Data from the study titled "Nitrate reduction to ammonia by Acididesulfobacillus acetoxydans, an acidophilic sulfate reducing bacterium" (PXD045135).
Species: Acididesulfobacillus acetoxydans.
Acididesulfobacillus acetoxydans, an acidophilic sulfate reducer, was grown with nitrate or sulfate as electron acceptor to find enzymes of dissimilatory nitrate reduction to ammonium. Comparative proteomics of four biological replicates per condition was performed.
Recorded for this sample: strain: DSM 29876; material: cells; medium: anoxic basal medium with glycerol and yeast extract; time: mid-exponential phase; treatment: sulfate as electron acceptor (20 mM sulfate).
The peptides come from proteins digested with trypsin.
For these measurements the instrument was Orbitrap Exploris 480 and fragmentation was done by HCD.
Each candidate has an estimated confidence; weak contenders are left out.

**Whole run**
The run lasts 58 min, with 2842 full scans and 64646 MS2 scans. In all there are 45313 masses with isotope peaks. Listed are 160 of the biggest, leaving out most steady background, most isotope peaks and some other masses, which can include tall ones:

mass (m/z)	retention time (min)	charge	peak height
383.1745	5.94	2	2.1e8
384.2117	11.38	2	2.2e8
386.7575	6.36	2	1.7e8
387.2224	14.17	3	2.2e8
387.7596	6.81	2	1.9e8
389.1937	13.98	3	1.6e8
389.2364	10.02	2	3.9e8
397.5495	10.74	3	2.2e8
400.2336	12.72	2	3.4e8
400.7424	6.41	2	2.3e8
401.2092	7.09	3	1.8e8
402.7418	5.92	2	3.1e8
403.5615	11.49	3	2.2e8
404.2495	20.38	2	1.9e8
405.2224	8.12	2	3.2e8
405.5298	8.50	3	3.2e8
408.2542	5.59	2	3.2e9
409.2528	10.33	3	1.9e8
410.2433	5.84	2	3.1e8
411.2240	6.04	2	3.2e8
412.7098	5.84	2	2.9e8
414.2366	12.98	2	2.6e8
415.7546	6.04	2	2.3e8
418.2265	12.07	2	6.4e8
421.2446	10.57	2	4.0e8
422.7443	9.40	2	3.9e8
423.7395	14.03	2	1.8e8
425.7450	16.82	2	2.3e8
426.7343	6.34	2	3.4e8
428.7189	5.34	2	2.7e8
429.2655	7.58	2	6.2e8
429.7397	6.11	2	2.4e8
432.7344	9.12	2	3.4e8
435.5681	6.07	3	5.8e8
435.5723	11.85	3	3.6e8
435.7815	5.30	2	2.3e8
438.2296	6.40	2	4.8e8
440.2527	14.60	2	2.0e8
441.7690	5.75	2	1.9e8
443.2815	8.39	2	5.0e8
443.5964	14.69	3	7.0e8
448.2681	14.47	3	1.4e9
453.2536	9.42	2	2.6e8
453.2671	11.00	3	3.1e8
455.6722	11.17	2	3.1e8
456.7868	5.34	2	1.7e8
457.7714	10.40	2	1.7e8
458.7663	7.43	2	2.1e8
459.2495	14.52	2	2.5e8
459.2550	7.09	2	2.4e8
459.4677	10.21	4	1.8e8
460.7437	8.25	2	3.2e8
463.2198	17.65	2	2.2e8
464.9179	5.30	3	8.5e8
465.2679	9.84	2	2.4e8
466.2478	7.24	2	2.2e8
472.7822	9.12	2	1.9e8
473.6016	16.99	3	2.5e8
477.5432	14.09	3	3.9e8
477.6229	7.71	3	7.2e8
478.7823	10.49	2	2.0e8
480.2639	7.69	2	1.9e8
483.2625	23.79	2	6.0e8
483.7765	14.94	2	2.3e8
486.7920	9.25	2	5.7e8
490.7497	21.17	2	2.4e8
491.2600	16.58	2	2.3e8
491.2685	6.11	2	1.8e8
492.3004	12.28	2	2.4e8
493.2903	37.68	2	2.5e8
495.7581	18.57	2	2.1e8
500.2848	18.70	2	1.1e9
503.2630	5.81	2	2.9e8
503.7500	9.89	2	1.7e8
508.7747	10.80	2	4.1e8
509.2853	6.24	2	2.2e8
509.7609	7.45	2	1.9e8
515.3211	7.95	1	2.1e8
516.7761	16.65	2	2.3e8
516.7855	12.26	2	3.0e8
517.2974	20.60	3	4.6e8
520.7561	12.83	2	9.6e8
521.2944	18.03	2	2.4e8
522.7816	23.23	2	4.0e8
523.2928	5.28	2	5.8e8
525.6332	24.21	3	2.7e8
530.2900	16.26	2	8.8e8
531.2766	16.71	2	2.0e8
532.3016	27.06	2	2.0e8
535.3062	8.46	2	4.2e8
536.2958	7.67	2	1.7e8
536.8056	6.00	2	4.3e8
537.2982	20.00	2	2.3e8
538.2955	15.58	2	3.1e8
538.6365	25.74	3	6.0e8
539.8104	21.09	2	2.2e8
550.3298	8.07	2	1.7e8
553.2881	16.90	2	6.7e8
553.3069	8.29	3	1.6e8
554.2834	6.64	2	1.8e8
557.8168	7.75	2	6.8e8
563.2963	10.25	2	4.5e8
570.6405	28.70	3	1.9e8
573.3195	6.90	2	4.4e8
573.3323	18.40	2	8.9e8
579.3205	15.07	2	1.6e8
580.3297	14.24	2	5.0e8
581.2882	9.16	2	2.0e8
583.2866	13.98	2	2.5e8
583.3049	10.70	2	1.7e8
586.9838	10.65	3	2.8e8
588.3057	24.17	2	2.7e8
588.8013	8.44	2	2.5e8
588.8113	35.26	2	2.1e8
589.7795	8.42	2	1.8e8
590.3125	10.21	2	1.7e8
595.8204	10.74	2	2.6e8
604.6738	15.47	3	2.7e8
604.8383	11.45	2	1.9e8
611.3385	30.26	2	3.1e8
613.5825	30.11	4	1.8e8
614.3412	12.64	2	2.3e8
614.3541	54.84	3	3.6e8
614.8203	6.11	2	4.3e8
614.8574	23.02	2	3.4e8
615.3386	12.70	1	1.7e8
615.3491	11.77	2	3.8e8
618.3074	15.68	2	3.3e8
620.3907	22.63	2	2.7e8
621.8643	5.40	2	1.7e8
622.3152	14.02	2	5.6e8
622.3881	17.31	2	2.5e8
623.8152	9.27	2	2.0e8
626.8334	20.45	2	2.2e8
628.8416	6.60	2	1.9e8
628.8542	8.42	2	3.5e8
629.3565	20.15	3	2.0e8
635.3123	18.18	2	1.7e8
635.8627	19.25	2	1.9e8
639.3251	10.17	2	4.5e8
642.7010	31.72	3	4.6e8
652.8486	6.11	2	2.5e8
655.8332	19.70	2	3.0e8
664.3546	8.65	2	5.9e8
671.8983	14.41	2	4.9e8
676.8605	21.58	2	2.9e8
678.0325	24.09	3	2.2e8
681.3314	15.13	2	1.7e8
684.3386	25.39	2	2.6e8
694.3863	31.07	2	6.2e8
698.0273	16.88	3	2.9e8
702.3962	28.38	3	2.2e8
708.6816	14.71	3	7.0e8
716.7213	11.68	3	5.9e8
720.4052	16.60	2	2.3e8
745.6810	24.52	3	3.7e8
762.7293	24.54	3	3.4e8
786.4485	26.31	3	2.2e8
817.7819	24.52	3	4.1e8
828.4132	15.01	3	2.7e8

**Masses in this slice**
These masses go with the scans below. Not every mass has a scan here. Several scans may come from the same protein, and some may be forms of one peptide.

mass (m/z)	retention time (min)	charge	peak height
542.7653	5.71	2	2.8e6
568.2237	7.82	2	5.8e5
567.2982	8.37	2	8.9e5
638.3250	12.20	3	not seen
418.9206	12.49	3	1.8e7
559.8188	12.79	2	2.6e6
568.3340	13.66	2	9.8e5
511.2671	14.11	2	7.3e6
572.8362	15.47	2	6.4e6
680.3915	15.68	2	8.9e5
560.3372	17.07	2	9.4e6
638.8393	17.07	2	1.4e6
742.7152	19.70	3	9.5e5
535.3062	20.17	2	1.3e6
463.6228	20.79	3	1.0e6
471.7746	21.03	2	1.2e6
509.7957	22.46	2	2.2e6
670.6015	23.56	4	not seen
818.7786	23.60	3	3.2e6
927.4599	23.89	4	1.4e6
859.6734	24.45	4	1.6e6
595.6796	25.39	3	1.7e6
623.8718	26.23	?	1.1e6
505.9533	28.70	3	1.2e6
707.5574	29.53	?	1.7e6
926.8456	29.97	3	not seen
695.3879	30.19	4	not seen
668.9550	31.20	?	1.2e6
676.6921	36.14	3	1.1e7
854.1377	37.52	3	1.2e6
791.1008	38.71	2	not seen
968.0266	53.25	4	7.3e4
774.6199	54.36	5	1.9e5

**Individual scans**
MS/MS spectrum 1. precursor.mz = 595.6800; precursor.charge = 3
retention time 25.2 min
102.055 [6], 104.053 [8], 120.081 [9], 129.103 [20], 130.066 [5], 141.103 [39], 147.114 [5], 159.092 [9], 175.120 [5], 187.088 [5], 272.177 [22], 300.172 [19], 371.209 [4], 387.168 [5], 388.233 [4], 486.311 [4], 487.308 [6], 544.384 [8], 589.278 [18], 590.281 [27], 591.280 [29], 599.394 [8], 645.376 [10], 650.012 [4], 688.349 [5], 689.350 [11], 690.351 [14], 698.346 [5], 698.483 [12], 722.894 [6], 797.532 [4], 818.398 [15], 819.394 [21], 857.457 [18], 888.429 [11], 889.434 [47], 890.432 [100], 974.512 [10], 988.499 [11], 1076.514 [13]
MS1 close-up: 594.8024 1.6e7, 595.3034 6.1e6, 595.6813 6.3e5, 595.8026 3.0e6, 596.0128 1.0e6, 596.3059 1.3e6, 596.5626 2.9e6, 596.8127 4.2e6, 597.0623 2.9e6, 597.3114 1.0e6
Ions assigned: 102.055 [imm E] | 104.053 [imm M] | 120.081 [imm F] | 129.103 [y1-H2O] | 147.114 [y1] | 486.311 [y4] | 599.394 [y5] | 645.376 [b5] | 797.532 [y7] | 857.457 [b7] | 988.499 [b8]
Call: IREVFPDMVVLKNPK
P(correct): 0.90
Likely also present: IWAEVPMGER (2+), giving 175.120 [y1] | 300.172 [b2] | 371.209 [b3] | 589.278 [y5] | 688.349 [y6] | 888.429 [y8]

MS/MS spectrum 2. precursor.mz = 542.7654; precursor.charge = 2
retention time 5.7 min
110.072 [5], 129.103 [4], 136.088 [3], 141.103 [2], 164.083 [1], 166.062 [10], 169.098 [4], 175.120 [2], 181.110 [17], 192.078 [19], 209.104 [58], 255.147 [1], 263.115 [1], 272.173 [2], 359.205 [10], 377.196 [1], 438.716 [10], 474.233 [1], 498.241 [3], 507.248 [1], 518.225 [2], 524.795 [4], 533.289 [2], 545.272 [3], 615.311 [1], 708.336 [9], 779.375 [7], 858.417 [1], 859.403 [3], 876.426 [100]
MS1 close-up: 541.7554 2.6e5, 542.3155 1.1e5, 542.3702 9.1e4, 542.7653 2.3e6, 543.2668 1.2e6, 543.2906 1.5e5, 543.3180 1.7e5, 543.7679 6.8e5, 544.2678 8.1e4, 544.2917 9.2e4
Ions assigned: 110.072 [imm H] | 141.103 [internal-PA-CO] | 169.098 [internal-PA] | 175.120 [y1] | 181.110 [a2] | 209.104 [b2] | 255.147 [y2-NH3] | 272.173 [y2] | 359.205 [y3] | 377.196 [b4] | 438.716 [y8^2+] | 474.233 [y4] | 498.241 [y9-H2O^2+] | 507.248 [y9^2+] | 518.225 [internal-PAYAD] | 545.272 [y5] | 708.336 [y6] | 779.375 [y7] | 858.417 [y8-H2O] | 859.403 [y8-NH3] | 876.426 [y8]
Call: AHPAYADSPR
P(correct): 0.99

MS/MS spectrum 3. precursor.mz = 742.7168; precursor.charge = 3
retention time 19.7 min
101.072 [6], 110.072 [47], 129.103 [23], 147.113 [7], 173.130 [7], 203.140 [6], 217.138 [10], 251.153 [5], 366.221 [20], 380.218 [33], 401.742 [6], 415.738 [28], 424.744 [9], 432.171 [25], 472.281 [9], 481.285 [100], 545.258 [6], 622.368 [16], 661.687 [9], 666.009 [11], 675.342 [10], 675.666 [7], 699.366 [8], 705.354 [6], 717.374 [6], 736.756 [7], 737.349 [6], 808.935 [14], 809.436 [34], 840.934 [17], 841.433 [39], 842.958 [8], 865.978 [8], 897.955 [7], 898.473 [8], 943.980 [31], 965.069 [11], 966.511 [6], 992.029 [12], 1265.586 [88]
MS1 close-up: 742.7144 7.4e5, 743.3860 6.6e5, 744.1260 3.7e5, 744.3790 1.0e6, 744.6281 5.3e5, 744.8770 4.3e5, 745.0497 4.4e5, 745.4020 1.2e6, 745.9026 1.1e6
Ions assigned: 101.072 [imm Q] | 110.072 [imm H] | 173.130 [a2] | 203.140 [y2] | 472.281 [y9-H2O^2+] | 481.285 [y9^2+] | 622.368 [internal-PRTPLG] | 943.980 [b17^2+] | 1265.586 [b11]
Call: SLQTSQREYGDPRTPLGHAL
P(correct): 0.60

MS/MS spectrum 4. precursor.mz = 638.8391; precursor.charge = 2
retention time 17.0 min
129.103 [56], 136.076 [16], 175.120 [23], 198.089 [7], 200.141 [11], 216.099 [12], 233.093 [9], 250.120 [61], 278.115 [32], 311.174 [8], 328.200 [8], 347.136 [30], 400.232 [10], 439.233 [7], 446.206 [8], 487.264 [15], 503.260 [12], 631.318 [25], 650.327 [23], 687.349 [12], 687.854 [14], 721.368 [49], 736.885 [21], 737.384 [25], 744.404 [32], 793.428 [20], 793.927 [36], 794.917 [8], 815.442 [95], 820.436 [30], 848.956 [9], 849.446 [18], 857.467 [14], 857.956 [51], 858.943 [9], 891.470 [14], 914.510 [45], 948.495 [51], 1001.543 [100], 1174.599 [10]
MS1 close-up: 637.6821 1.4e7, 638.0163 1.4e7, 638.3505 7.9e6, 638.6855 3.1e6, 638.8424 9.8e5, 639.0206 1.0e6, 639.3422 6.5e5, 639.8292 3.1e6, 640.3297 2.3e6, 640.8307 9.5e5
Ions assigned: 136.076 [imm Y] | 175.120 [y1] | 198.089 [b3-H2O] | 216.099 [b3] | 311.174 [b4-H2O] | 400.232 [y3] | 439.233 [b6-H2O] | 487.264 [y4] | 650.327 [y5] | 721.368 [y6] | 820.436 [y7] | 891.470 [y8] | 948.495 [y9]
Call: GASLGAVAYSPQR
P(correct): 0.99
Likely also present: NYSVALQQAER (2+), giving 278.115 [b2] | 503.260 [y4] | 631.318 [y5] | 744.404 [y6] | 815.442 [y7] | 914.510 [y8] | 1001.543 [y9]

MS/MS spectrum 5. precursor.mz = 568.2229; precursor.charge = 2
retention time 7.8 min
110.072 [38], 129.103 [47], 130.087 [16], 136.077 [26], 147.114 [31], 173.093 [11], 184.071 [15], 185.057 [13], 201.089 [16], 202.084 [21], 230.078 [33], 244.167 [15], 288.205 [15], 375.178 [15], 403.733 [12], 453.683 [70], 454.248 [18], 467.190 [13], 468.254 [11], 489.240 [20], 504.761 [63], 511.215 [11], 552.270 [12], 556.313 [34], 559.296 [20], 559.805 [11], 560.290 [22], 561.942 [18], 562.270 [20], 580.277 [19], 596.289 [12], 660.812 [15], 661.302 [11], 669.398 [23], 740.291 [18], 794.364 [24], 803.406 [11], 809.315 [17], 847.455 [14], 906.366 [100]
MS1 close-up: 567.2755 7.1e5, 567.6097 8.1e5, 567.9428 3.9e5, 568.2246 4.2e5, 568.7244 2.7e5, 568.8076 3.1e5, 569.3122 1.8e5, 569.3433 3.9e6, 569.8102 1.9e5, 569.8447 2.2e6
Ions assigned: nothing assigned
Call: no confident match

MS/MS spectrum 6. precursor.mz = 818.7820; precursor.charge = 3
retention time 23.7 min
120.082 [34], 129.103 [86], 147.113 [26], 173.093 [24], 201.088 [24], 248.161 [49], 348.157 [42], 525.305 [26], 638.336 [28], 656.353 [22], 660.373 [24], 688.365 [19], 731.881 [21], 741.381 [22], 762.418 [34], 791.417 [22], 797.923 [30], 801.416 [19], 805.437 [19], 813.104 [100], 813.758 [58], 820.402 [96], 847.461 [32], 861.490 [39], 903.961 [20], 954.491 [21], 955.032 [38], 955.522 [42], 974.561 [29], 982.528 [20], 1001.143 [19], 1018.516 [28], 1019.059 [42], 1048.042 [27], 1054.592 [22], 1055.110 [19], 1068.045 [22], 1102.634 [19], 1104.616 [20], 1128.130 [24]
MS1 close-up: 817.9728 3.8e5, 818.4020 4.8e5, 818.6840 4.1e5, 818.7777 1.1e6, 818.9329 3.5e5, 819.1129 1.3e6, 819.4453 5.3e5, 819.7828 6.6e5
Ions assigned: 120.082 [imm F] | 129.103 [y1-H2O] | 147.113 [y1] | 173.093 [a2] | 201.088 [b2] | 248.161 [y2] | 348.157 [b3] | 762.418 [y7] | 813.104 [prec-NH3^3+] | 820.402 [b7-H2O] | 861.490 [y8] | 1102.634 [y10]
Call: EAFAKYQEKEKQLVAAQMITK
P(correct): 0.90

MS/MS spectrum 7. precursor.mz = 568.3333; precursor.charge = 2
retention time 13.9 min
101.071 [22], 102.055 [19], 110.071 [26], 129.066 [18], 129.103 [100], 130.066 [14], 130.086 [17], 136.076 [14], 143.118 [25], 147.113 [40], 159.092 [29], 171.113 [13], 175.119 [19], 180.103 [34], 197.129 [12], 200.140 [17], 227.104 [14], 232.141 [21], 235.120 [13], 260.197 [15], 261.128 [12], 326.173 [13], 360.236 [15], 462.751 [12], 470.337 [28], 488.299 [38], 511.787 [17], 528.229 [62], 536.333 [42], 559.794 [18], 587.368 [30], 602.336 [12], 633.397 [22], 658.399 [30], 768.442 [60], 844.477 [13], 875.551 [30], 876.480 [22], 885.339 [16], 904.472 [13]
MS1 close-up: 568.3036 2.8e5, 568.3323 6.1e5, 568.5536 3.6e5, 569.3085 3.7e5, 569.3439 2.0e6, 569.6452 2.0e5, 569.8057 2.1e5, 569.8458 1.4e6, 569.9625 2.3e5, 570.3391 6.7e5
Ions assigned: 129.103 [y1-H2O] | 130.086 [y1-NH3] | 136.076 [imm Y] | 147.113 [y1] | 197.129 [b2-CH4SO] | 260.197 [y2] | 261.128 [b2] | 470.337 [y4] | 511.787 [y8^2+] | 536.333 [prec-CH4SO^2+] | 602.336 [b5-CH4SO] | 633.397 [y5] | 875.551 [y7] | 876.480 [b7]
Call: LM(+15.99)NKYPLIK
P(correct): 0.99

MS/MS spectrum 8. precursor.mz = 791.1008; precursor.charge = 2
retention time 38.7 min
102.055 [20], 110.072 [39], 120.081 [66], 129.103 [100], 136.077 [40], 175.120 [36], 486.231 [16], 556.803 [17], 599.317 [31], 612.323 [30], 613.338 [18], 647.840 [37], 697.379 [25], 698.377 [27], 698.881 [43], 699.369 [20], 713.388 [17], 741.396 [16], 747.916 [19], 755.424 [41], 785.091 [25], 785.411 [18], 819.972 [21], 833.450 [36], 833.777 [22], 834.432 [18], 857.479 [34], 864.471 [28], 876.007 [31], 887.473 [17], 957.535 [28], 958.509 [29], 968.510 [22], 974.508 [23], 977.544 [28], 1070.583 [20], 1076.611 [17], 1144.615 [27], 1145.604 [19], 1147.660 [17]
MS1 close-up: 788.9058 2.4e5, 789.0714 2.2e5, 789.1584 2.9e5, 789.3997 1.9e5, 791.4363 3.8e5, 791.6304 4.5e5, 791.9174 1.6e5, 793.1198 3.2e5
Ions assigned: nothing assigned
Call: none found

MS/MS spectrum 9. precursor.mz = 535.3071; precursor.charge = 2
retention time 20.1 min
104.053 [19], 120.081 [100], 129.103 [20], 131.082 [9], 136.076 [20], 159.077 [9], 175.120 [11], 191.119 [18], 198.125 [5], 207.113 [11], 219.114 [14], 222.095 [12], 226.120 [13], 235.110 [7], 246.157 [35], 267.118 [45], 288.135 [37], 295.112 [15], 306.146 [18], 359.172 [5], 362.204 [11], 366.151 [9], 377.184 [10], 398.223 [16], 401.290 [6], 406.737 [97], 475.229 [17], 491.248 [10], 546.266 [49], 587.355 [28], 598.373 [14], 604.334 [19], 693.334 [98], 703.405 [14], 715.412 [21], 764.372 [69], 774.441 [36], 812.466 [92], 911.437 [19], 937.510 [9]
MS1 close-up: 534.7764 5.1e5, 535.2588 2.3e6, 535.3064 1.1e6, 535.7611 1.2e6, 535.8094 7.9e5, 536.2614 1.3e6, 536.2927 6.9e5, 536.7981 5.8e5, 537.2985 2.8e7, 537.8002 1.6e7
Ions assigned: 175.120 [y1] | 398.223 [y7-NH3^2+] | 401.290 [y3] | 406.737 [y7^2+] | 587.355 [y5] | 715.412 [y6] | 812.466 [y7]
Call: SGIPQADIIR
P(correct): 0.99
Likely also present: ASFAFANDAR (2+), giving 159.077 [b2] | 246.157 [y2] | 306.146 [b3] | 377.184 [b4] | 475.229 [y4] | 546.266 [y5] | 693.334 [y6] | 764.372 [y7] | 911.437 [y8]

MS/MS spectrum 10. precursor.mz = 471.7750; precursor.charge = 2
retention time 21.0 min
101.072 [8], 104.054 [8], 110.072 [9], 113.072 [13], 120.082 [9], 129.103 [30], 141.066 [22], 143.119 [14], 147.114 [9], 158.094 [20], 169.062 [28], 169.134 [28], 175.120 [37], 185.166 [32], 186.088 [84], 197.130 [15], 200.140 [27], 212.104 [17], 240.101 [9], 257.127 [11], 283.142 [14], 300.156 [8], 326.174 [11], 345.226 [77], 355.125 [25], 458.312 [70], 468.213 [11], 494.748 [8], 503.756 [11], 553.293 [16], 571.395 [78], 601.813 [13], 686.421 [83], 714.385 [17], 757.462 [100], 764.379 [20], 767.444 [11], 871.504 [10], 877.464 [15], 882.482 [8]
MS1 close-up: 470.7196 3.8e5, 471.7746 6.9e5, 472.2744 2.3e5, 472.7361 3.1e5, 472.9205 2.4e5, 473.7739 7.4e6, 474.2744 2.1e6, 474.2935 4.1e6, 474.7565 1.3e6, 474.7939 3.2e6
Ions assigned: 158.094 [a2] | 169.062 [b2-NH3] | 175.120 [y1] | 186.088 [b2] | 240.101 [b3-NH3] | 257.127 [b3] | 300.156 [internal-ADL] | 345.226 [y3] | 355.125 [b4-NH3] | 458.312 [y4] | 468.213 [b5-NH3] | 571.395 [y5] | 686.421 [y6] | 757.462 [y7] | 871.504 [y8]
Call: ANADLIGLR
P(correct): 0.99

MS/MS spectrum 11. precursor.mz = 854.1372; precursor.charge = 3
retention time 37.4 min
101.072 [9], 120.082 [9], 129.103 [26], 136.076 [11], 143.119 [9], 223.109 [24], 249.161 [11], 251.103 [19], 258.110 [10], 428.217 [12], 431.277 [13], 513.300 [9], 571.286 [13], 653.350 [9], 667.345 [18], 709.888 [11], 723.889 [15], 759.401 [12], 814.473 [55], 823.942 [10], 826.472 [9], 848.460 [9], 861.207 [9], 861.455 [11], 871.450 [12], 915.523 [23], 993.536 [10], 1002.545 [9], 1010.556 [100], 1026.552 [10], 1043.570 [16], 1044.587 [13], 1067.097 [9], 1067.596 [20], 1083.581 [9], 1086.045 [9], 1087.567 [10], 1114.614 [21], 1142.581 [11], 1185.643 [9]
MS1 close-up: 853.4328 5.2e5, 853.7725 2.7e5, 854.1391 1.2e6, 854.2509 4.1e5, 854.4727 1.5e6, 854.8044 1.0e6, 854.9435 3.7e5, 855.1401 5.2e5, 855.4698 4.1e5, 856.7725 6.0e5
Ions assigned: 101.072 [imm Q] | 129.103 [y1-H2O] | 136.076 [imm Y] | 223.109 [a2] | 251.103 [b2] | 258.110 [internal-GEA] | 667.345 [b12^2+] | 723.889 [b13^2+] | 759.401 [b14^2+] | 814.473 [y7] | 848.460 [prec-NH3^3+] | 915.523 [y8] | 1026.552 [y9-NH3] | 1043.570 [y9] | 1114.614 [y10] | 1142.581 [b21-NH3^2+]
Call: SYIDKARELGEALAQTPEIQSIK
P(correct): 0.90

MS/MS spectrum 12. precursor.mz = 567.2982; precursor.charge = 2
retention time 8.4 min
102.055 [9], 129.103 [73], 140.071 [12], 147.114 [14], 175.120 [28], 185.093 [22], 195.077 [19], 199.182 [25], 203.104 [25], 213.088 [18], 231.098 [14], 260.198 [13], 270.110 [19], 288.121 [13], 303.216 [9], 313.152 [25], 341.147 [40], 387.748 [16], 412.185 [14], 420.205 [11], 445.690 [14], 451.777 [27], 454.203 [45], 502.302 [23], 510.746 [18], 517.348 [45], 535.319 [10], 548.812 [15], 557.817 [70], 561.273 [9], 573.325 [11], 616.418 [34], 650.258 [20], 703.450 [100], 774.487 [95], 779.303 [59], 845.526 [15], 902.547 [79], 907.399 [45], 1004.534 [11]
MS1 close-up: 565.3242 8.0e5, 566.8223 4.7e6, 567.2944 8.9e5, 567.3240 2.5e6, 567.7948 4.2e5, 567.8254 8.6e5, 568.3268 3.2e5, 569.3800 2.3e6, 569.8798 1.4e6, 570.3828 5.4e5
Ions assigned: 129.103 [y1-H2O] | 147.114 [y1] | 260.198 [y2] | 270.110 [b3-CH4SO] | 561.273 [b5] | 573.325 [y5]
Call: AM(+15.99)DKVPTDIK
P(correct): 0.90
Likely also present: ETGAASVTLKR (2+), giving 175.120 [y1] | 231.098 [b2] | 288.121 [b3] | 303.216 [y2] | 517.348 [y4] | 616.418 [y5] | 703.450 [y6] | 774.487 [y7] | 845.526 [y8] | 902.547 [y9]

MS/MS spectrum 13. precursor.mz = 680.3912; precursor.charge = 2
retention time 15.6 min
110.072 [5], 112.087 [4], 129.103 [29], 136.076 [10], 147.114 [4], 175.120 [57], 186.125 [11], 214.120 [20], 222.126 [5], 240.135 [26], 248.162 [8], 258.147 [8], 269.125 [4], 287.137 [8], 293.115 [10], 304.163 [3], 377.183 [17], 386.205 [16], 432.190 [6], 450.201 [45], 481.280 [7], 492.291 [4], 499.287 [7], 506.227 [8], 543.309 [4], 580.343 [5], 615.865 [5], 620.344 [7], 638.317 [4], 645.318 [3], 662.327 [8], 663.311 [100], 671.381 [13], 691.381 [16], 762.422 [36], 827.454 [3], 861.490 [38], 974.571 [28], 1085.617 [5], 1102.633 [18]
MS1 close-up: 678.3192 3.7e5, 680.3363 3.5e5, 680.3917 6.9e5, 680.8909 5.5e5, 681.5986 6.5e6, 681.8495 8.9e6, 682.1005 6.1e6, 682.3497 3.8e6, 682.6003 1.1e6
Relative to scan 6, the neutral mass is about 1094.56 Da lighter. Shared peaks include that scan's y1, y2, y7, y8 and y10.
Ions assigned: 129.103 [y1-H2O] | 147.114 [y1] | 240.135 [b2-H2O] | 248.162 [y2] | 258.147 [b2] | 386.205 [b3] | 481.280 [b4-H2O] | 492.291 [y4] | 499.287 [b4] | 543.309 [y10-NH3^2+] | 580.343 [b5-H2O] | 615.865 [y11^2+] | 620.344 [y5] | 671.381 [prec-H2O^2+] | 691.381 [y6] | 762.422 [y7] | 861.490 [y8] | 974.571 [y9] | 1085.617 [y10-NH3] | 1102.633 [y10]
Call: EKQLVAAQMITK
P(correct): 0.99

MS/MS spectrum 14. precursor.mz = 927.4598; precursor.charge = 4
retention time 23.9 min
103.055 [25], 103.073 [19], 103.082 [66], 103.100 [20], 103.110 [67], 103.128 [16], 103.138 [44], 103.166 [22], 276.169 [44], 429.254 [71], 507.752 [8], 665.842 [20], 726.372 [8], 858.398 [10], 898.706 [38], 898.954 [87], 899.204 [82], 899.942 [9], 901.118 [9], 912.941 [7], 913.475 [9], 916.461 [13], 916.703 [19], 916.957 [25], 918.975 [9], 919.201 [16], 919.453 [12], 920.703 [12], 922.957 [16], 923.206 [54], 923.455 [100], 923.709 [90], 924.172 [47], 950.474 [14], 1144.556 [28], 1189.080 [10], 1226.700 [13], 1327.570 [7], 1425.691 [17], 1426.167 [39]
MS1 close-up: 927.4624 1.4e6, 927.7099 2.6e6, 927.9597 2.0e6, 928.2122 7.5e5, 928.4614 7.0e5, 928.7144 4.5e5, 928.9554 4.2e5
Ions assigned: 276.169 [y2] | 429.254 [y7^2+] | 507.752 [b9^2+] | 665.842 [y12^2+] | 858.398 [b8] | 898.706 [y32^4+] | 898.954 [y32^4+ isotope] | 899.204 [y32^4+ 2nd isotope] | 922.957 [prec-H2O^4+] | 923.206 [prec-NH3^4+] | 923.455 [prec-NH3^4+ isotope] | 923.709 [prec-NH3^4+ 2nd isotope] | 950.474 [y25^3+] | 1144.556 [b31^3+] | 1189.080 [b21^2+]
Call: DRGLAETDRPLPEYEGTLFSESPSSDKRAPETR
P(correct): 0.60

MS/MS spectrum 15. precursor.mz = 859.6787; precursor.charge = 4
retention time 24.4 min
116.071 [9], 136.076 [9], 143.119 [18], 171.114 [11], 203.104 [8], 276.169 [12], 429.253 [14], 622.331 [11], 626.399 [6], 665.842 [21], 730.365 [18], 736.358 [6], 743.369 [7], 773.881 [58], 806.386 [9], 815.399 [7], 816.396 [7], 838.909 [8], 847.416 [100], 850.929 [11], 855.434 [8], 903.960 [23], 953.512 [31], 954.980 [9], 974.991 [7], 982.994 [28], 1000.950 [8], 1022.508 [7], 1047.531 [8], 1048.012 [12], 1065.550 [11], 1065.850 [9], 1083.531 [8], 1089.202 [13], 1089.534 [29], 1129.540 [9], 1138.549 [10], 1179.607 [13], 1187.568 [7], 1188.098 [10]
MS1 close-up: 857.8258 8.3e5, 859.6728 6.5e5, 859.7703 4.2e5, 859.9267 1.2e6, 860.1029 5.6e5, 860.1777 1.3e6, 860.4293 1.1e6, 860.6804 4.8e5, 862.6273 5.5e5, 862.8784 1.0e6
Ions assigned: 136.076 [imm Y] | 143.119 [a2] | 171.114 [b2] | 276.169 [y2] | 429.253 [y7^2+] | 622.331 [y11^2+] | 665.842 [y12^2+] | 730.365 [y13^2+] | 736.358 [b13^2+] | 743.369 [b7] | 773.881 [y14^2+] | 806.386 [b15-H2O^2+] | 815.399 [b15^2+] | 838.909 [y15-NH3^2+] | 847.416 [y15^2+] | 903.960 [y16^2+] | 953.512 [b9] | 982.994 [y18^2+] | 1022.508 [y27^3+] | 1089.202 [y29^3+] | 1089.534 [y29^3+ isotope] | 1179.607 [b11]
Call: GLAETDRPLPEYEGTLFSESPSSDKRAPETR
P(correct): 0.99

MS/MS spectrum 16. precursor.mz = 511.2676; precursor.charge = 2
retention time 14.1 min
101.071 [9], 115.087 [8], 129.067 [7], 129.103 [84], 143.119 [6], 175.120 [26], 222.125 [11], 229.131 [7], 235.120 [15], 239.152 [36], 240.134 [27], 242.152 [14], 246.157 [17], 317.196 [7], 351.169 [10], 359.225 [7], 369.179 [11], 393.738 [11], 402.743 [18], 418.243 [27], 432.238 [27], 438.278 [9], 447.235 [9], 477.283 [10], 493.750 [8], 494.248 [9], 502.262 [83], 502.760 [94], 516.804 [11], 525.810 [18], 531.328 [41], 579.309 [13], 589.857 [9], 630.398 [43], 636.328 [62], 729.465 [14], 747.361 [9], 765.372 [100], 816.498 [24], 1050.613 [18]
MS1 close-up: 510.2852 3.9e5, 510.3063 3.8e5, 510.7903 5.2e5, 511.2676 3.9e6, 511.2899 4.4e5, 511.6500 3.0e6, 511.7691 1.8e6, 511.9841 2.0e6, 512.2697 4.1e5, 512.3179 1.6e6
Ions assigned: 101.071 [a1] | 175.120 [y1] | 229.131 [y2-NH3] | 239.152 [b2-H2O] | 240.134 [b2-NH3] | 246.157 [y2] | 369.179 [b3-NH3] | 432.238 [y3] | 447.235 [y7^2+] | 502.262 [prec-H2O^2+] | 502.760 [prec-H2O^2+ isotope] | 579.309 [y4] | 636.328 [y5] | 747.361 [y6-H2O] | 765.372 [y6]
Call: QKEGFWAR
P(correct): 0.99
Likely also present: AGIIKPHSVVITAAR (3+), giving 129.067 [b2] | 242.152 [b3] | 317.196 [y3] | 418.243 [y4] | 531.328 [y5] | 630.398 [y6] | 729.465 [y7] | 816.498 [y8] | 1050.613 [y10]

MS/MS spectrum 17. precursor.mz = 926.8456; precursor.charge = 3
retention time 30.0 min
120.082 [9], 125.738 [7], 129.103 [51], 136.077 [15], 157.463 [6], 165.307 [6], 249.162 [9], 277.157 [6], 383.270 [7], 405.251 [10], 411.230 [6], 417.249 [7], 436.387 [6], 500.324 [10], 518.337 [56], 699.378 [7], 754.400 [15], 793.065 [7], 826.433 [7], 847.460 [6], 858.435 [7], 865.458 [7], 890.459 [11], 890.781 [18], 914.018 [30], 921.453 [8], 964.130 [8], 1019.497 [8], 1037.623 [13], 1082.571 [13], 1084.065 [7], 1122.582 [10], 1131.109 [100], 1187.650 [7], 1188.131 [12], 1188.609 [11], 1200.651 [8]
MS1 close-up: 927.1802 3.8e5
Ions assigned: 129.103 [y1-H2O] | 136.077 [imm Y] | 249.162 [a2] | 277.157 [b2] | 405.251 [b3] | 417.249 [y5] | 500.324 [b4-H2O] | 518.337 [b4] | 847.460 [y16-NH3^2+] | 1082.571 [y20^2+] | 1122.582 [y21-NH3^2+] | 1131.109 [y21^2+] | 1187.650 [y22^2+] | 1200.651 [y11]
Call: YLKLPPQIDLSNPVYSKEYIGAAAK
P(correct): 0.60

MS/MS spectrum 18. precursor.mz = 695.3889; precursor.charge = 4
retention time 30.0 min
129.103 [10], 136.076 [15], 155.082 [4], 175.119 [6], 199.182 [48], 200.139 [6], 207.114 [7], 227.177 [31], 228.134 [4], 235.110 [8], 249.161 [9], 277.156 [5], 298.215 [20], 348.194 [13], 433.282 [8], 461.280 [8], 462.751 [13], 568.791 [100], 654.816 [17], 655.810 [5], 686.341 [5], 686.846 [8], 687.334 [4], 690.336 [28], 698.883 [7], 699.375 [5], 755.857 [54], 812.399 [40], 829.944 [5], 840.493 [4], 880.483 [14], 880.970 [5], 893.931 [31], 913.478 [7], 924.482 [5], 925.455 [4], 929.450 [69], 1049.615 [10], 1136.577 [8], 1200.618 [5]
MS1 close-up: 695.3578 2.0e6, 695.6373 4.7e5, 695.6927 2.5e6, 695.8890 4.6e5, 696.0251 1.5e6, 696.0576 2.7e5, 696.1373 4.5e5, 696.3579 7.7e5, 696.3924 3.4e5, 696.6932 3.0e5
Ions assigned: 129.103 [y1-H2O] | 136.076 [imm Y] | 200.139 [y2-H2O] | 249.161 [a2] | 277.156 [b2] | 698.883 [y13^2+] | 840.493 [b7] | 913.478 [y17^2+] | 1200.618 [y11]
Call: YLKLPPQIDLSNPVYSKEYIGAAAK
P(correct): 0.60

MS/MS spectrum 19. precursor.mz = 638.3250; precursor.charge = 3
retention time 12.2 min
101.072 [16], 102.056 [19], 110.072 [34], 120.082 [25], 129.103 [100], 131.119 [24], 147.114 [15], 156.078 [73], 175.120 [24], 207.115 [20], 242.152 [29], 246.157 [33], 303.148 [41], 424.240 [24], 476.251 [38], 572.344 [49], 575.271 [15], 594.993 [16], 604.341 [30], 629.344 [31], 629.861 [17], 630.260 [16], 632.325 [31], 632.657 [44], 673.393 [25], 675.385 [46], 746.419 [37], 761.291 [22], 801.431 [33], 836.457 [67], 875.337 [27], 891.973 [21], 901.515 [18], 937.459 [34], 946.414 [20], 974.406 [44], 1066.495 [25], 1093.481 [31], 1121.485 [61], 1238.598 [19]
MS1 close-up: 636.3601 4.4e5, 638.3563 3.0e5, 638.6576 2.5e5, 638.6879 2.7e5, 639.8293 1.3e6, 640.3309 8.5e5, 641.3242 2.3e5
Ions assigned: 102.056 [imm E] | 120.082 [imm F] | 175.120 [y1] | 207.115 [a2] | 246.157 [y2] | 424.240 [y8^2+] | 476.251 [y4] | 575.271 [b10-H2O^2+] | 604.341 [y5] | 632.325 [prec-H2O^3+] | 632.657 [prec-NH3^3+] | 675.385 [y6] | 746.419 [y7] | 937.459 [b8] | 1066.495 [b9] | 1238.598 [b11]
Call: AYFREVGNETAAKTEAR
P(correct): 0.99

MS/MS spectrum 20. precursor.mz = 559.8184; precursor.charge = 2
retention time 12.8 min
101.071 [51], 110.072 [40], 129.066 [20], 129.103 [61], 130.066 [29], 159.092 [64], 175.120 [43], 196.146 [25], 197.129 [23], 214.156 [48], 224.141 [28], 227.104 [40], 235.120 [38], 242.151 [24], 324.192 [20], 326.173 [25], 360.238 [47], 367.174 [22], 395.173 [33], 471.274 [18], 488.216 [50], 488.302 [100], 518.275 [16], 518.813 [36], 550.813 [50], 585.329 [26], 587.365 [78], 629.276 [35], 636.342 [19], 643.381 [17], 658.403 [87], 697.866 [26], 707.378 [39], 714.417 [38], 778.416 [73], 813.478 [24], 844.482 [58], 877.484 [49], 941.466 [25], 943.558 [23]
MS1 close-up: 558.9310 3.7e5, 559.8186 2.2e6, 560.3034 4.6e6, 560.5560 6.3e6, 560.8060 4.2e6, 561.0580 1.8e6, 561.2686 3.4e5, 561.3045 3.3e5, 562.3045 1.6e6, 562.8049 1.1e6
Ions assigned: 101.071 [a1] | 129.103 [y1-H2O] | 214.156 [a2] | 224.141 [b2-H2O] | 242.151 [b2] | 324.192 [b3-NH3] | 550.813 [prec-H2O^2+] | 636.342 [y5] | 643.381 [y6-CH4SO] | 707.378 [y6] | 714.417 [y7-CH4SO] | 778.416 [y7] | 877.484 [y8]
Call: QLVAAQM(+15.99)ITK
P(correct): 0.90
Likely also present: GAEHPHLAQKPEVWAVQGKR (4+), giving 129.066 [b2] | 175.120 [y1] | 360.238 [y3] | 587.365 [y5] | 658.403 [y6] | 844.482 [y7] | 941.466 [b9]

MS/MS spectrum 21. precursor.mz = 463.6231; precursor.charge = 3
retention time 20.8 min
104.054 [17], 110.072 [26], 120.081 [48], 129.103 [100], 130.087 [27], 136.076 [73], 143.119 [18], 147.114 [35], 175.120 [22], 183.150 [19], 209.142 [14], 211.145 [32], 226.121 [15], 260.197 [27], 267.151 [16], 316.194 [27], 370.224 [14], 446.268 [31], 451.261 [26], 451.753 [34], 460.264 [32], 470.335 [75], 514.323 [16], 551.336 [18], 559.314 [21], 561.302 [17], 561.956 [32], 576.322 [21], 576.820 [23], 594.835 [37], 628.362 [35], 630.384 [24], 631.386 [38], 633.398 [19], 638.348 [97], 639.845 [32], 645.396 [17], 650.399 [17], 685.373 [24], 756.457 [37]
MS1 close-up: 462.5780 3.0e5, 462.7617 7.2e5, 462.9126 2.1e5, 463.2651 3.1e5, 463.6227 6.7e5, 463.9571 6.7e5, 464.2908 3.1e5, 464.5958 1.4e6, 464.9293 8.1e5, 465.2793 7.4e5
Against scan 7, this peptide measures about 253.20 Da heavier. The peaks in common include that scan's y1, y2, y4 and y5. Moved by the same mass: that scan's b2 to 514.323 (b4 here).
Ions assigned: 104.054 [imm M] | 129.103 [y1-H2O] | 130.087 [y1-NH3] | 136.076 [imm Y] | 147.114 [y1] | 260.197 [y2] | 451.261 [b7-H2O^2+] | 451.753 [b7-NH3^2+] | 460.264 [b7^2+] | 470.335 [y4] | 514.323 [b4] | 628.362 [b5] | 633.398 [y5] | 756.457 [b6]
Call: IRLMNKYPLIK
P(correct): 0.99

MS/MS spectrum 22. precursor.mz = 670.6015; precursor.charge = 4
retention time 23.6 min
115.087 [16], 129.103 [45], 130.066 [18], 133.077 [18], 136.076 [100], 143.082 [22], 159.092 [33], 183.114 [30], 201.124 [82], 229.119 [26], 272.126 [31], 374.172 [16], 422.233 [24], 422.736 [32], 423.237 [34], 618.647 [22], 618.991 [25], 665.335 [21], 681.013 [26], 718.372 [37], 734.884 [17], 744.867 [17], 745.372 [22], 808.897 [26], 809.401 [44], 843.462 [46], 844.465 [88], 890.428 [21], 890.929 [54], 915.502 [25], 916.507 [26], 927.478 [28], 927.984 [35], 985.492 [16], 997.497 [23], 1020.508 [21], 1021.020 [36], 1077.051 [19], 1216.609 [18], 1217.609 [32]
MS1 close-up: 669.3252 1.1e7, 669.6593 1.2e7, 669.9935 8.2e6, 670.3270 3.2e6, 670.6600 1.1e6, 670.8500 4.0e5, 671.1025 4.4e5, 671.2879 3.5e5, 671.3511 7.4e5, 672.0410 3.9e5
Ions assigned: 115.087 [a2] | 129.103 [y1-H2O] | 136.076 [imm Y] | 143.082 [b2] | 272.126 [b3] | 718.372 [y18^3+] | 927.478 [y15^2+] | 927.984 [y15^2+ isotope] | 1020.508 [y17^2+] | 1077.051 [y18^2+]
Call: AAEAAILADPETREAFAKYQEKEK
P(correct): 0.60

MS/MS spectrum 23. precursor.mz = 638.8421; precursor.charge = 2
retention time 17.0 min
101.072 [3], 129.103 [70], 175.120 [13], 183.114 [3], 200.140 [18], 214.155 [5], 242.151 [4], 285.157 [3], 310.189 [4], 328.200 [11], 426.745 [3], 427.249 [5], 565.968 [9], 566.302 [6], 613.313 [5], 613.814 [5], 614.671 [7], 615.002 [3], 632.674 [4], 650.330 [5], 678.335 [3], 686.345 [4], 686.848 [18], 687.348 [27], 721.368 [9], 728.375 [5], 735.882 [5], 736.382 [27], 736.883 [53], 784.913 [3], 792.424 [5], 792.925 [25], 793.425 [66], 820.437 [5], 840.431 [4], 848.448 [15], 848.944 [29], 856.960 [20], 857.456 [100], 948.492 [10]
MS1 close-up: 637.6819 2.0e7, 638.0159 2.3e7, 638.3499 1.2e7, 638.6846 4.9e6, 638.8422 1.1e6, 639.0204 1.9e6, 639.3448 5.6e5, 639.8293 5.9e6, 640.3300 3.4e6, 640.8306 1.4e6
The same precursor as scan 4 and at about the same time. The peaks in common include scan 4's y1, y5, y6, y7 and y9.
Ions assigned: 101.072 [a2] | 175.120 [y1] | 566.302 [y11-NH3^2+] | 650.330 [y5] | 721.368 [y6] | 820.437 [y7] | 948.492 [y9]
Call: GASLGAVAYSPQR
P(correct): 0.90

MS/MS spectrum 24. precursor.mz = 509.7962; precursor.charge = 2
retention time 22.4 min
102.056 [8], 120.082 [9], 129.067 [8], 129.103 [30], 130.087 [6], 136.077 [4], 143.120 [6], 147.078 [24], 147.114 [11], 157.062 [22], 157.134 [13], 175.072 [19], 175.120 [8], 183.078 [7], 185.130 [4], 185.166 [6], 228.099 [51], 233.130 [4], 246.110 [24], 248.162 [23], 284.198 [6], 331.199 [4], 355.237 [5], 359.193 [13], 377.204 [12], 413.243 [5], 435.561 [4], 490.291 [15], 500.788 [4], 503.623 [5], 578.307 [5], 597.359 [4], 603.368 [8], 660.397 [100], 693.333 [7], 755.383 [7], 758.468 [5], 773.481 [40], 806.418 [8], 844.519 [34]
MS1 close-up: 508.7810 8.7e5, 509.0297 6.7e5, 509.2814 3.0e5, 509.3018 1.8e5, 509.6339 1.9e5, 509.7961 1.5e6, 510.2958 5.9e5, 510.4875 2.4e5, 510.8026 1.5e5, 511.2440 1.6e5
Ions assigned: 102.056 [imm E] | 129.103 [y1-H2O] | 130.087 [y1-NH3] | 147.078 [a2] | 147.114 [y1] | 157.062 [b2-H2O] | 157.134 [internal-AL-CO] | 175.072 [b2] | 185.130 [internal-AL] | 228.099 [b3-H2O] | 246.110 [b3] | 248.162 [y2] | 284.198 [internal-LGL] | 331.199 [a4] | 355.237 [internal-ALGL] | 359.193 [b4] | 377.204 [y3] | 413.243 [internal-GLIE] | 490.291 [y4] | 500.788 [prec-H2O^2+] | 660.397 [y6] | 773.481 [y7] | 844.519 [y8]
Call: SSALGLIETK
P(correct): 0.99

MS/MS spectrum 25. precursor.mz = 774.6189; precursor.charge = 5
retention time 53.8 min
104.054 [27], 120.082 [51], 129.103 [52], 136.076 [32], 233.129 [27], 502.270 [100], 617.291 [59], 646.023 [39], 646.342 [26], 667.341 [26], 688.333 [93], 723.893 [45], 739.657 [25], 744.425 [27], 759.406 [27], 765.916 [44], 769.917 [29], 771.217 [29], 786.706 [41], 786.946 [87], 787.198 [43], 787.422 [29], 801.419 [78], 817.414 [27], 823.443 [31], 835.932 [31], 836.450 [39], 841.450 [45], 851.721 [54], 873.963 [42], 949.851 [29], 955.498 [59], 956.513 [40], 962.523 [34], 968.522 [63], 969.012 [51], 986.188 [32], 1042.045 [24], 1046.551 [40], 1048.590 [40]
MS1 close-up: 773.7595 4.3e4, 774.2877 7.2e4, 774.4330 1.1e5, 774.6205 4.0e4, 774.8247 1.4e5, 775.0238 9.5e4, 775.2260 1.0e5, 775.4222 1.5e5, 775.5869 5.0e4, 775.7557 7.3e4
Compared with scan 11, this peptide measures about 1308.67 Da heavier. Shared peaks include that scan's b12^2+, b13^2+ and b14^2+.
Ions assigned: 136.076 [imm Y] | 502.270 [y4] | 617.291 [y5] | 667.341 [b12^2+] | 688.333 [y6] | 723.893 [b13^2+] | 759.406 [b14^2+] | 771.217 [prec-NH3^5+] | 801.419 [y7] | 817.414 [b7-NH3] | 823.443 [b15^2+] | 873.963 [b16^2+] | 968.522 [y9-NH3]
Call: SYIDKARELGEALAQTPEIQSIKAAEAAILADPETR
P(correct): 0.90

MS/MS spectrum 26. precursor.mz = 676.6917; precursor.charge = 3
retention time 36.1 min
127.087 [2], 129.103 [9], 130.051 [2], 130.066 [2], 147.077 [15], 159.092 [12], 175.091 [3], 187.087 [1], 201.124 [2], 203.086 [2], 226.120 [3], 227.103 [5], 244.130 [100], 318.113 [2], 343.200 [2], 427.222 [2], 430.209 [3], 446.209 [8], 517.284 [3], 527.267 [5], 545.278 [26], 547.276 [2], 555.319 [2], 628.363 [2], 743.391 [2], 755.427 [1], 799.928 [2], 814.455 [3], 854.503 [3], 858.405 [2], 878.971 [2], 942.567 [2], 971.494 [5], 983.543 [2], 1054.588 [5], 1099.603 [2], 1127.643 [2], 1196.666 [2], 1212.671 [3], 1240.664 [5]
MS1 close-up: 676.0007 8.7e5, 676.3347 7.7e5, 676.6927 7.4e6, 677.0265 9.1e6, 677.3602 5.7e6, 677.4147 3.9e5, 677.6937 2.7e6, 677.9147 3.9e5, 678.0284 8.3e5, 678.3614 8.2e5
Ions assigned: 130.051 [y1-NH3] | 147.077 [y1] | 159.092 [imm W] | 175.091 [a2] | 201.124 [internal-SL] | 203.086 [b2] | 226.120 [y2-H2O] | 227.103 [y2-NH3] | 244.130 [y2] | 318.113 [b3] | 343.200 [internal-DKV] | 427.222 [internal-PTDI] | 430.209 [y3] | 446.209 [b4] | 517.284 [a5] | 527.267 [b5-H2O] | 545.278 [b5] | 555.319 [internal-PTDIK] | 799.928 [b15^2+] | 858.405 [b8] | 971.494 [b9]
Call: AMDKVPTDIKSLVEAWPQ
P(correct): 0.99

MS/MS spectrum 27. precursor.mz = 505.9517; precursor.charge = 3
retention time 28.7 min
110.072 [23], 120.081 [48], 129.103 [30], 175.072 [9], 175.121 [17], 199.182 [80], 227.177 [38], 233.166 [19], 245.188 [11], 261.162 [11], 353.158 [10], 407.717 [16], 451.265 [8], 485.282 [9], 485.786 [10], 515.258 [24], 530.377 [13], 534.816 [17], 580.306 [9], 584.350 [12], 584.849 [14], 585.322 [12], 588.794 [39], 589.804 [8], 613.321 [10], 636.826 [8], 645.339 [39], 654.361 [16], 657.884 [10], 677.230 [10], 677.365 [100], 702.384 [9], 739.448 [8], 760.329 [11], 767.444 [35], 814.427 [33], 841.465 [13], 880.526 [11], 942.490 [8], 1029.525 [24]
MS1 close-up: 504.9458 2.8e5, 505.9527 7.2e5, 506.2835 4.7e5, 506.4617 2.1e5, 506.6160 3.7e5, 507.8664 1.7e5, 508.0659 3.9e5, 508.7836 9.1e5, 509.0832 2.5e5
Ions assigned: 110.072 [imm H] | 120.081 [imm F] | 175.121 [y1] | 199.182 [a2] | 227.177 [b2] | 233.166 [internal-LF-CO] | 261.162 [internal-LF] | 353.158 [internal-SQH] | 407.717 [y6^2+] | 451.265 [y3] | 515.258 [y8^2+] | 580.306 [y4] | 588.794 [y9^2+] | 636.826 [y10-NH3^2+] | 645.339 [y10^2+] | 677.365 [y5] | 814.427 [y6] | 942.490 [y7] | 1029.525 [y8]
Call: LLLFSQHPEYLR
P(correct): 0.99

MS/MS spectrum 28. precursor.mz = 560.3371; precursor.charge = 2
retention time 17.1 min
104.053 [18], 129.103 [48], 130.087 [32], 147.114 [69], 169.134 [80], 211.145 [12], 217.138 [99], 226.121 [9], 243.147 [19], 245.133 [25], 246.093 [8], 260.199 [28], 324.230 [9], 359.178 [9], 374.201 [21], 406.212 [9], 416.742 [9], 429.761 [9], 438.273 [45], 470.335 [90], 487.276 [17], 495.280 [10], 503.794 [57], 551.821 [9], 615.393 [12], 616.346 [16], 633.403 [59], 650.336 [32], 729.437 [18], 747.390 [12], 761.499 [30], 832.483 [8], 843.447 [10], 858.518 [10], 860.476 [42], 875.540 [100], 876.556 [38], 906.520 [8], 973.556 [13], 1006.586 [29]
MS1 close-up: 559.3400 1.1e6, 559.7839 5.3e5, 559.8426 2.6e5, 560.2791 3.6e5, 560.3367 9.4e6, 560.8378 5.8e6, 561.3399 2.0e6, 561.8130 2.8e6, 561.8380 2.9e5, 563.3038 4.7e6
Against scan 7, this peptide measures about 15.99 Da lighter. The peaks in common include scan 7's y1, y2, y4, y5 and y7. Moved by the same mass, divided by the ion's charge: that scan's b2 to 245.133, b7 to 860.476, y8^2+ to 503.794.
Ions assigned: 104.053 [imm M] | 129.103 [y1-H2O] | 130.087 [y1-NH3] | 147.114 [y1] | 211.145 [internal-PL] | 217.138 [a2] | 243.147 [internal-NK] | 245.133 [b2] | 246.093 [internal-MN] | 260.199 [y2] | 324.230 [internal-PLI] | 359.178 [b3] | 374.201 [b6^2+] | 406.212 [internal-NKY] | 429.761 [y7-NH3^2+] | 438.273 [y7^2+] | 470.335 [y4] | 487.276 [b4] | 495.280 [y8-NH3^2+] | 503.794 [y8^2+] | 551.821 [prec-NH3^2+] | 633.403 [y5] | 650.336 [b5] | 747.390 [b6] | 761.499 [y6] | 832.483 [a7] | 843.447 [b7-NH3] | 858.518 [y7-NH3] | 860.476 [b7] | 875.540 [y7] | 973.556 [b8] | 1006.586 [y8]
Call: LMNKYPLIK
P(correct): 0.99

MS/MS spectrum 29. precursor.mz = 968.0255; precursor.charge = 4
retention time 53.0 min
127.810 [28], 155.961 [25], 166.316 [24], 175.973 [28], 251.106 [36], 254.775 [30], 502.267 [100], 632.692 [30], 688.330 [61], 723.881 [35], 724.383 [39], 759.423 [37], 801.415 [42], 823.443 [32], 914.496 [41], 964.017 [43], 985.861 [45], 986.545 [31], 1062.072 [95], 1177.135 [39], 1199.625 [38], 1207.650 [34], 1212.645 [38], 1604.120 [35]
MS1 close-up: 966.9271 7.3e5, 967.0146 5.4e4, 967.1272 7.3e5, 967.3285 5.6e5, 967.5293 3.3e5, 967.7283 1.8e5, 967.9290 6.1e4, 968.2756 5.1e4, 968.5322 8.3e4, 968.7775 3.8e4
Same neutral mass as scan 25, at another charge. Recurring here: scan 25's b13^2+, b15^2+, y4, y6 and y7.
Ions assigned: 251.106 [b2] | 502.267 [y4] | 688.330 [y6] | 723.881 [b13^2+] | 724.383 [b13^2+ isotope] | 801.415 [y7] | 823.443 [b15^2+] | 914.496 [y8] | 985.861 [b28^3+] | 1062.072 [y20^2+] | 1207.650 [b22^2+]
Call: SYIDKARELGEALAQTPEIQSIKAAEAAILADPETR
P(correct): 0.90

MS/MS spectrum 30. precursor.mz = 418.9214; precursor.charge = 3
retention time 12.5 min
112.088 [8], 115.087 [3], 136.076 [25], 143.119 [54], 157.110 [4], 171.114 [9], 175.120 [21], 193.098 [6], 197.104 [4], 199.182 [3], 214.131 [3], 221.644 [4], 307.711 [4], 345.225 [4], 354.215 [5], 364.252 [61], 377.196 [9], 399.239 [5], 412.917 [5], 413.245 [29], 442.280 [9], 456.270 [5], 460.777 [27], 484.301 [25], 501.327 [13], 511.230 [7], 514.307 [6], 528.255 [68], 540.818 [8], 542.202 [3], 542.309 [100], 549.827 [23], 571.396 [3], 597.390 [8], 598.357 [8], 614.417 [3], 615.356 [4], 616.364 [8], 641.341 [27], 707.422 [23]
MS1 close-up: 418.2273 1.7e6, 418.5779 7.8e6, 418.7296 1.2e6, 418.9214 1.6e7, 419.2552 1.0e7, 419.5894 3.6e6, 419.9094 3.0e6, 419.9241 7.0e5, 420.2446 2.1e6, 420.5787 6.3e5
Ions assigned: 112.088 [imm R-NH3] | 143.119 [internal-IG-CO] | 157.110 [y1-H2O] | 171.114 [internal-IG] | 175.120 [y1] | 307.711 [y5^2+] | 364.252 [y6^2+] | 412.917 [prec-H2O^3+] | 413.245 [prec-NH3^3+] | 484.301 [y4-NH3] | 501.327 [y4] | 511.230 [b5-NH3] | 514.307 [y9^2+] | 528.255 [b5] | 540.818 [b10^2+] | 549.827 [y10^2+] | 597.390 [y5-NH3] | 614.417 [y5] | 641.341 [b6]
Call: RANADLIGLRR
P(correct): 0.99

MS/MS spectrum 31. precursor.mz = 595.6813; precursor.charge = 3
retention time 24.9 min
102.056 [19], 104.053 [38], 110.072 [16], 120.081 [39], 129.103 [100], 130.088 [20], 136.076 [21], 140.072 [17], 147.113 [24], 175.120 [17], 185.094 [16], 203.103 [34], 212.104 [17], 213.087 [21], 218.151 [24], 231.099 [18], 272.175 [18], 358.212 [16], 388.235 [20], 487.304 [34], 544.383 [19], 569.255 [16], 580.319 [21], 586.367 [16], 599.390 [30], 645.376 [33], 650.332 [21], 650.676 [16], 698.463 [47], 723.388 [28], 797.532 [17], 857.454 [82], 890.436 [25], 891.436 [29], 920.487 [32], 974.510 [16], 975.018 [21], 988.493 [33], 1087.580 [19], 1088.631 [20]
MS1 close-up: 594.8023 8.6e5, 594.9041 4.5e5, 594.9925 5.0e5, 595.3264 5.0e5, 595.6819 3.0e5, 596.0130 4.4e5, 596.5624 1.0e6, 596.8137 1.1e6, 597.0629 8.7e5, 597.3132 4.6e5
The same precursor as scan 1 and at about the same time. Recurring here: scan 1's b5, b7, b8, y1, y5 and y7.
Ions assigned: 102.056 [imm E] | 104.053 [imm M] | 120.081 [imm F] | 129.103 [y1-H2O] | 130.088 [y1-NH3] | 147.113 [y1] | 358.212 [y3] | 599.390 [y5] | 645.376 [b5] | 698.463 [y6] | 797.532 [y7] | 857.454 [b7] | 988.493 [b8] | 1087.580 [b9]
Call: IREVFPDMVVLKNPK
P(correct): 0.99

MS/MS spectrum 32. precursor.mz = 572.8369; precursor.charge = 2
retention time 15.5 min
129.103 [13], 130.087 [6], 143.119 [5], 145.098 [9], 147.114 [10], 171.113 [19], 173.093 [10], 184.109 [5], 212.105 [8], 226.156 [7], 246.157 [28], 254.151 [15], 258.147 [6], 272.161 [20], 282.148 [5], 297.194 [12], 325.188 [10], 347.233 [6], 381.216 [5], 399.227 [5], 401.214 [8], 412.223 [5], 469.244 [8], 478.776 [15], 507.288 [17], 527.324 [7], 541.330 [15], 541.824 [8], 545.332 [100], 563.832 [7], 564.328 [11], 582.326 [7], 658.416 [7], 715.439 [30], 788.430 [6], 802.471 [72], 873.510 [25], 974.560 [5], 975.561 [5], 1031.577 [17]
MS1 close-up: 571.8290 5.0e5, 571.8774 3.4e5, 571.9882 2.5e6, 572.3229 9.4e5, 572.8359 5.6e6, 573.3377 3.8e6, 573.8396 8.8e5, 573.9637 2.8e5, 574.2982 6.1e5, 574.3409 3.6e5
Ions assigned: 129.103 [y1-H2O] | 130.087 [y1-NH3] | 143.119 [a2] | 145.098 [internal-TA-CO] | 147.114 [y1] | 171.113 [b2] | 173.093 [internal-TA] | 254.151 [b3-H2O] | 258.147 [internal-SGI] | 272.161 [b3] | 325.188 [b4-H2O] | 347.233 [y3] | 399.227 [internal-PTTV] | 412.223 [b5-H2O] | 469.244 [b6-H2O] | 478.776 [y10-H2O^2+] | 507.288 [y11-H2O^2+] | 527.324 [y5-H2O] | 545.332 [y5] | 563.832 [prec-H2O^2+] | 564.328 [prec-NH3^2+] | 582.326 [b7-H2O] | 658.416 [y6] | 715.439 [y7] | 802.471 [y8] | 873.510 [y9] | 974.560 [y10] | 975.561 [y10 isotope] | 1031.577 [y11]
Call: LGTASGIPTTVK
P(correct): 0.99

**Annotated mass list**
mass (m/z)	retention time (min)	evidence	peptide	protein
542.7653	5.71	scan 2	AHPAYADSPR	Prokaryotic membrane lipoprotein lipid attachment site profile (A0A8S0WXX1)
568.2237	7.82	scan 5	no label	-
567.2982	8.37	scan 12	AM(+15.99)DKVPTDIK	Molybdate/tungstate-binding protein WtpA (A0A8S0X4U6)
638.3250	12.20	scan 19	AYFREVGNETAAKTEAR	FtsK gamma domain protein (A0A8S0X574)
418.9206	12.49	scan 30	RANADLIGLRR	Acyl-CoA dehydrogenase member 9, mitochondrial (A0A8S0VX65)
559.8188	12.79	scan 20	QLVAAQM(+15.99)ITK	Control of competence regulator ComK, YlbF/YmcA (A0A8S0W1L7)
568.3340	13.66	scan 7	LM(+15.99)NKYPLIK	Control of competence regulator ComK, YlbF/YmcA (A0A8S0W1L7)
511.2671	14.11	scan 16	QKEGFWAR	FtsK gamma domain protein (A0A8S0X574)
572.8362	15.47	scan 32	LGTASGIPTTVK	FtsK gamma domain protein (A0A8S0X574)
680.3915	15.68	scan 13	EKQLVAAQMITK	Control of competence regulator ComK, YlbF/YmcA (A0A8S0W1L7)
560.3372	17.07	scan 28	LMNKYPLIK	Control of competence regulator ComK, YlbF/YmcA (A0A8S0W1L7)
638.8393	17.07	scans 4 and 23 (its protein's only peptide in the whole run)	GASLGAVAYSPQR	Formate dehydrogenase subunit alpha (A0A8S0WPV3) (rests on one peptide)
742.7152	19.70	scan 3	SLQTSQREYGDPRTPLGHAL (uncertain)	6-hydroxymethylpterin diphosphokinase MptE-like (A0A8S0WI92), if the peptide is right
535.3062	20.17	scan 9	SGIPQADIIR	Bacterial group 1 Ig-like protein (A0A8S0XCA5)
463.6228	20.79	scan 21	IRLMNKYPLIK	Control of competence regulator ComK, YlbF/YmcA (A0A8S0W1L7)
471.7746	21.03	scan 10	ANADLIGLR	Acyl-CoA dehydrogenase member 9, mitochondrial (A0A8S0VX65)
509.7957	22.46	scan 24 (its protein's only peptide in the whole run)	SSALGLIETK	BMC domain protein (A0A8S0W7Z0) (rests on one peptide)
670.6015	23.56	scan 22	AAEAAILADPETREAFAKYQEKEK (uncertain)	Control of competence regulator ComK, YlbF/YmcA (A0A8S0W1L7), if the peptide is right
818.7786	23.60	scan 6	EAFAKYQEKEKQLVAAQMITK	Control of competence regulator ComK, YlbF/YmcA (A0A8S0W1L7)
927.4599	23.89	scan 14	DRGLAETDRPLPEYEGTLFSESPSSDKRAPETR (uncertain)	FtsK gamma domain protein (A0A8S0X574), if the peptide is right
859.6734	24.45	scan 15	GLAETDRPLPEYEGTLFSESPSSDKRAPETR	FtsK gamma domain protein (A0A8S0X574)
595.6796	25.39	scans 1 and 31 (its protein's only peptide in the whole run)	IREVFPDMVVLKNPK	TIGR02688 protein (A0A8S0X1F5) (rests on one peptide)
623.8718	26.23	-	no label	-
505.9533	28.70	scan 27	LLLFSQHPEYLR	6-hydroxymethylpterin diphosphokinase MptE-like (A0A8S0WI92)
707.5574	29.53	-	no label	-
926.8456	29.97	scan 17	YLKLPPQIDLSNPVYSKEYIGAAAK (uncertain)	Molybdate/tungstate-binding protein WtpA (A0A8S0X4U6), if the peptide is right
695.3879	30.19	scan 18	YLKLPPQIDLSNPVYSKEYIGAAAK (uncertain)	Molybdate/tungstate-binding protein WtpA (A0A8S0X4U6), if the peptide is right
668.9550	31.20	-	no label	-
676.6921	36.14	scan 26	AMDKVPTDIKSLVEAWPQ	Molybdate/tungstate-binding protein WtpA (A0A8S0X4U6)
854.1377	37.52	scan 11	SYIDKARELGEALAQTPEIQSIK	Control of competence regulator ComK, YlbF/YmcA (A0A8S0W1L7)
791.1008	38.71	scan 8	no label	-
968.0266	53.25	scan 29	SYIDKARELGEALAQTPEIQSIKAAEAAILADPETR	Control of competence regulator ComK, YlbF/YmcA (A0A8S0W1L7)
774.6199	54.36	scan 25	SYIDKARELGEALAQTPEIQSIKAAEAAILADPETR	Control of competence regulator ComK, YlbF/YmcA (A0A8S0W1L7)

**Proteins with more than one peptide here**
- Scans 6, 7, 11, 13, 20, 21, 25, 28 and 29: 7 peptides of Control of competence regulator ComK, YlbF/YmcA (DEACI_0144, A0A8S0W1L7). These scans cover residues 2-58 and 73-83 of its 158 residues. Scan 22 may belong here too.
- Scans 10 and 30: 2 peptides of Acyl-CoA dehydrogenase member 9, mitochondrial (DEACI_1578, A0A8S0VX65). These scans cover residues 568-578 of its 593 residues.
- Scans 12 and 26: 2 peptides of Molybdate/tungstate-binding protein WtpA (DEACI_1418, A0A8S0X4U6). These scans cover residues 335-352 of its 352 residues. Scans 17 and 18 may belong here too.
- Scans 15, 16, 19 and 32: 4 peptides of FtsK gamma domain protein (DEACI_2087, A0A8S0X574). These scans cover residues 102-132, 173-180, 270-286 and 324-335 of its 481 residues. Scan 14 may belong here too.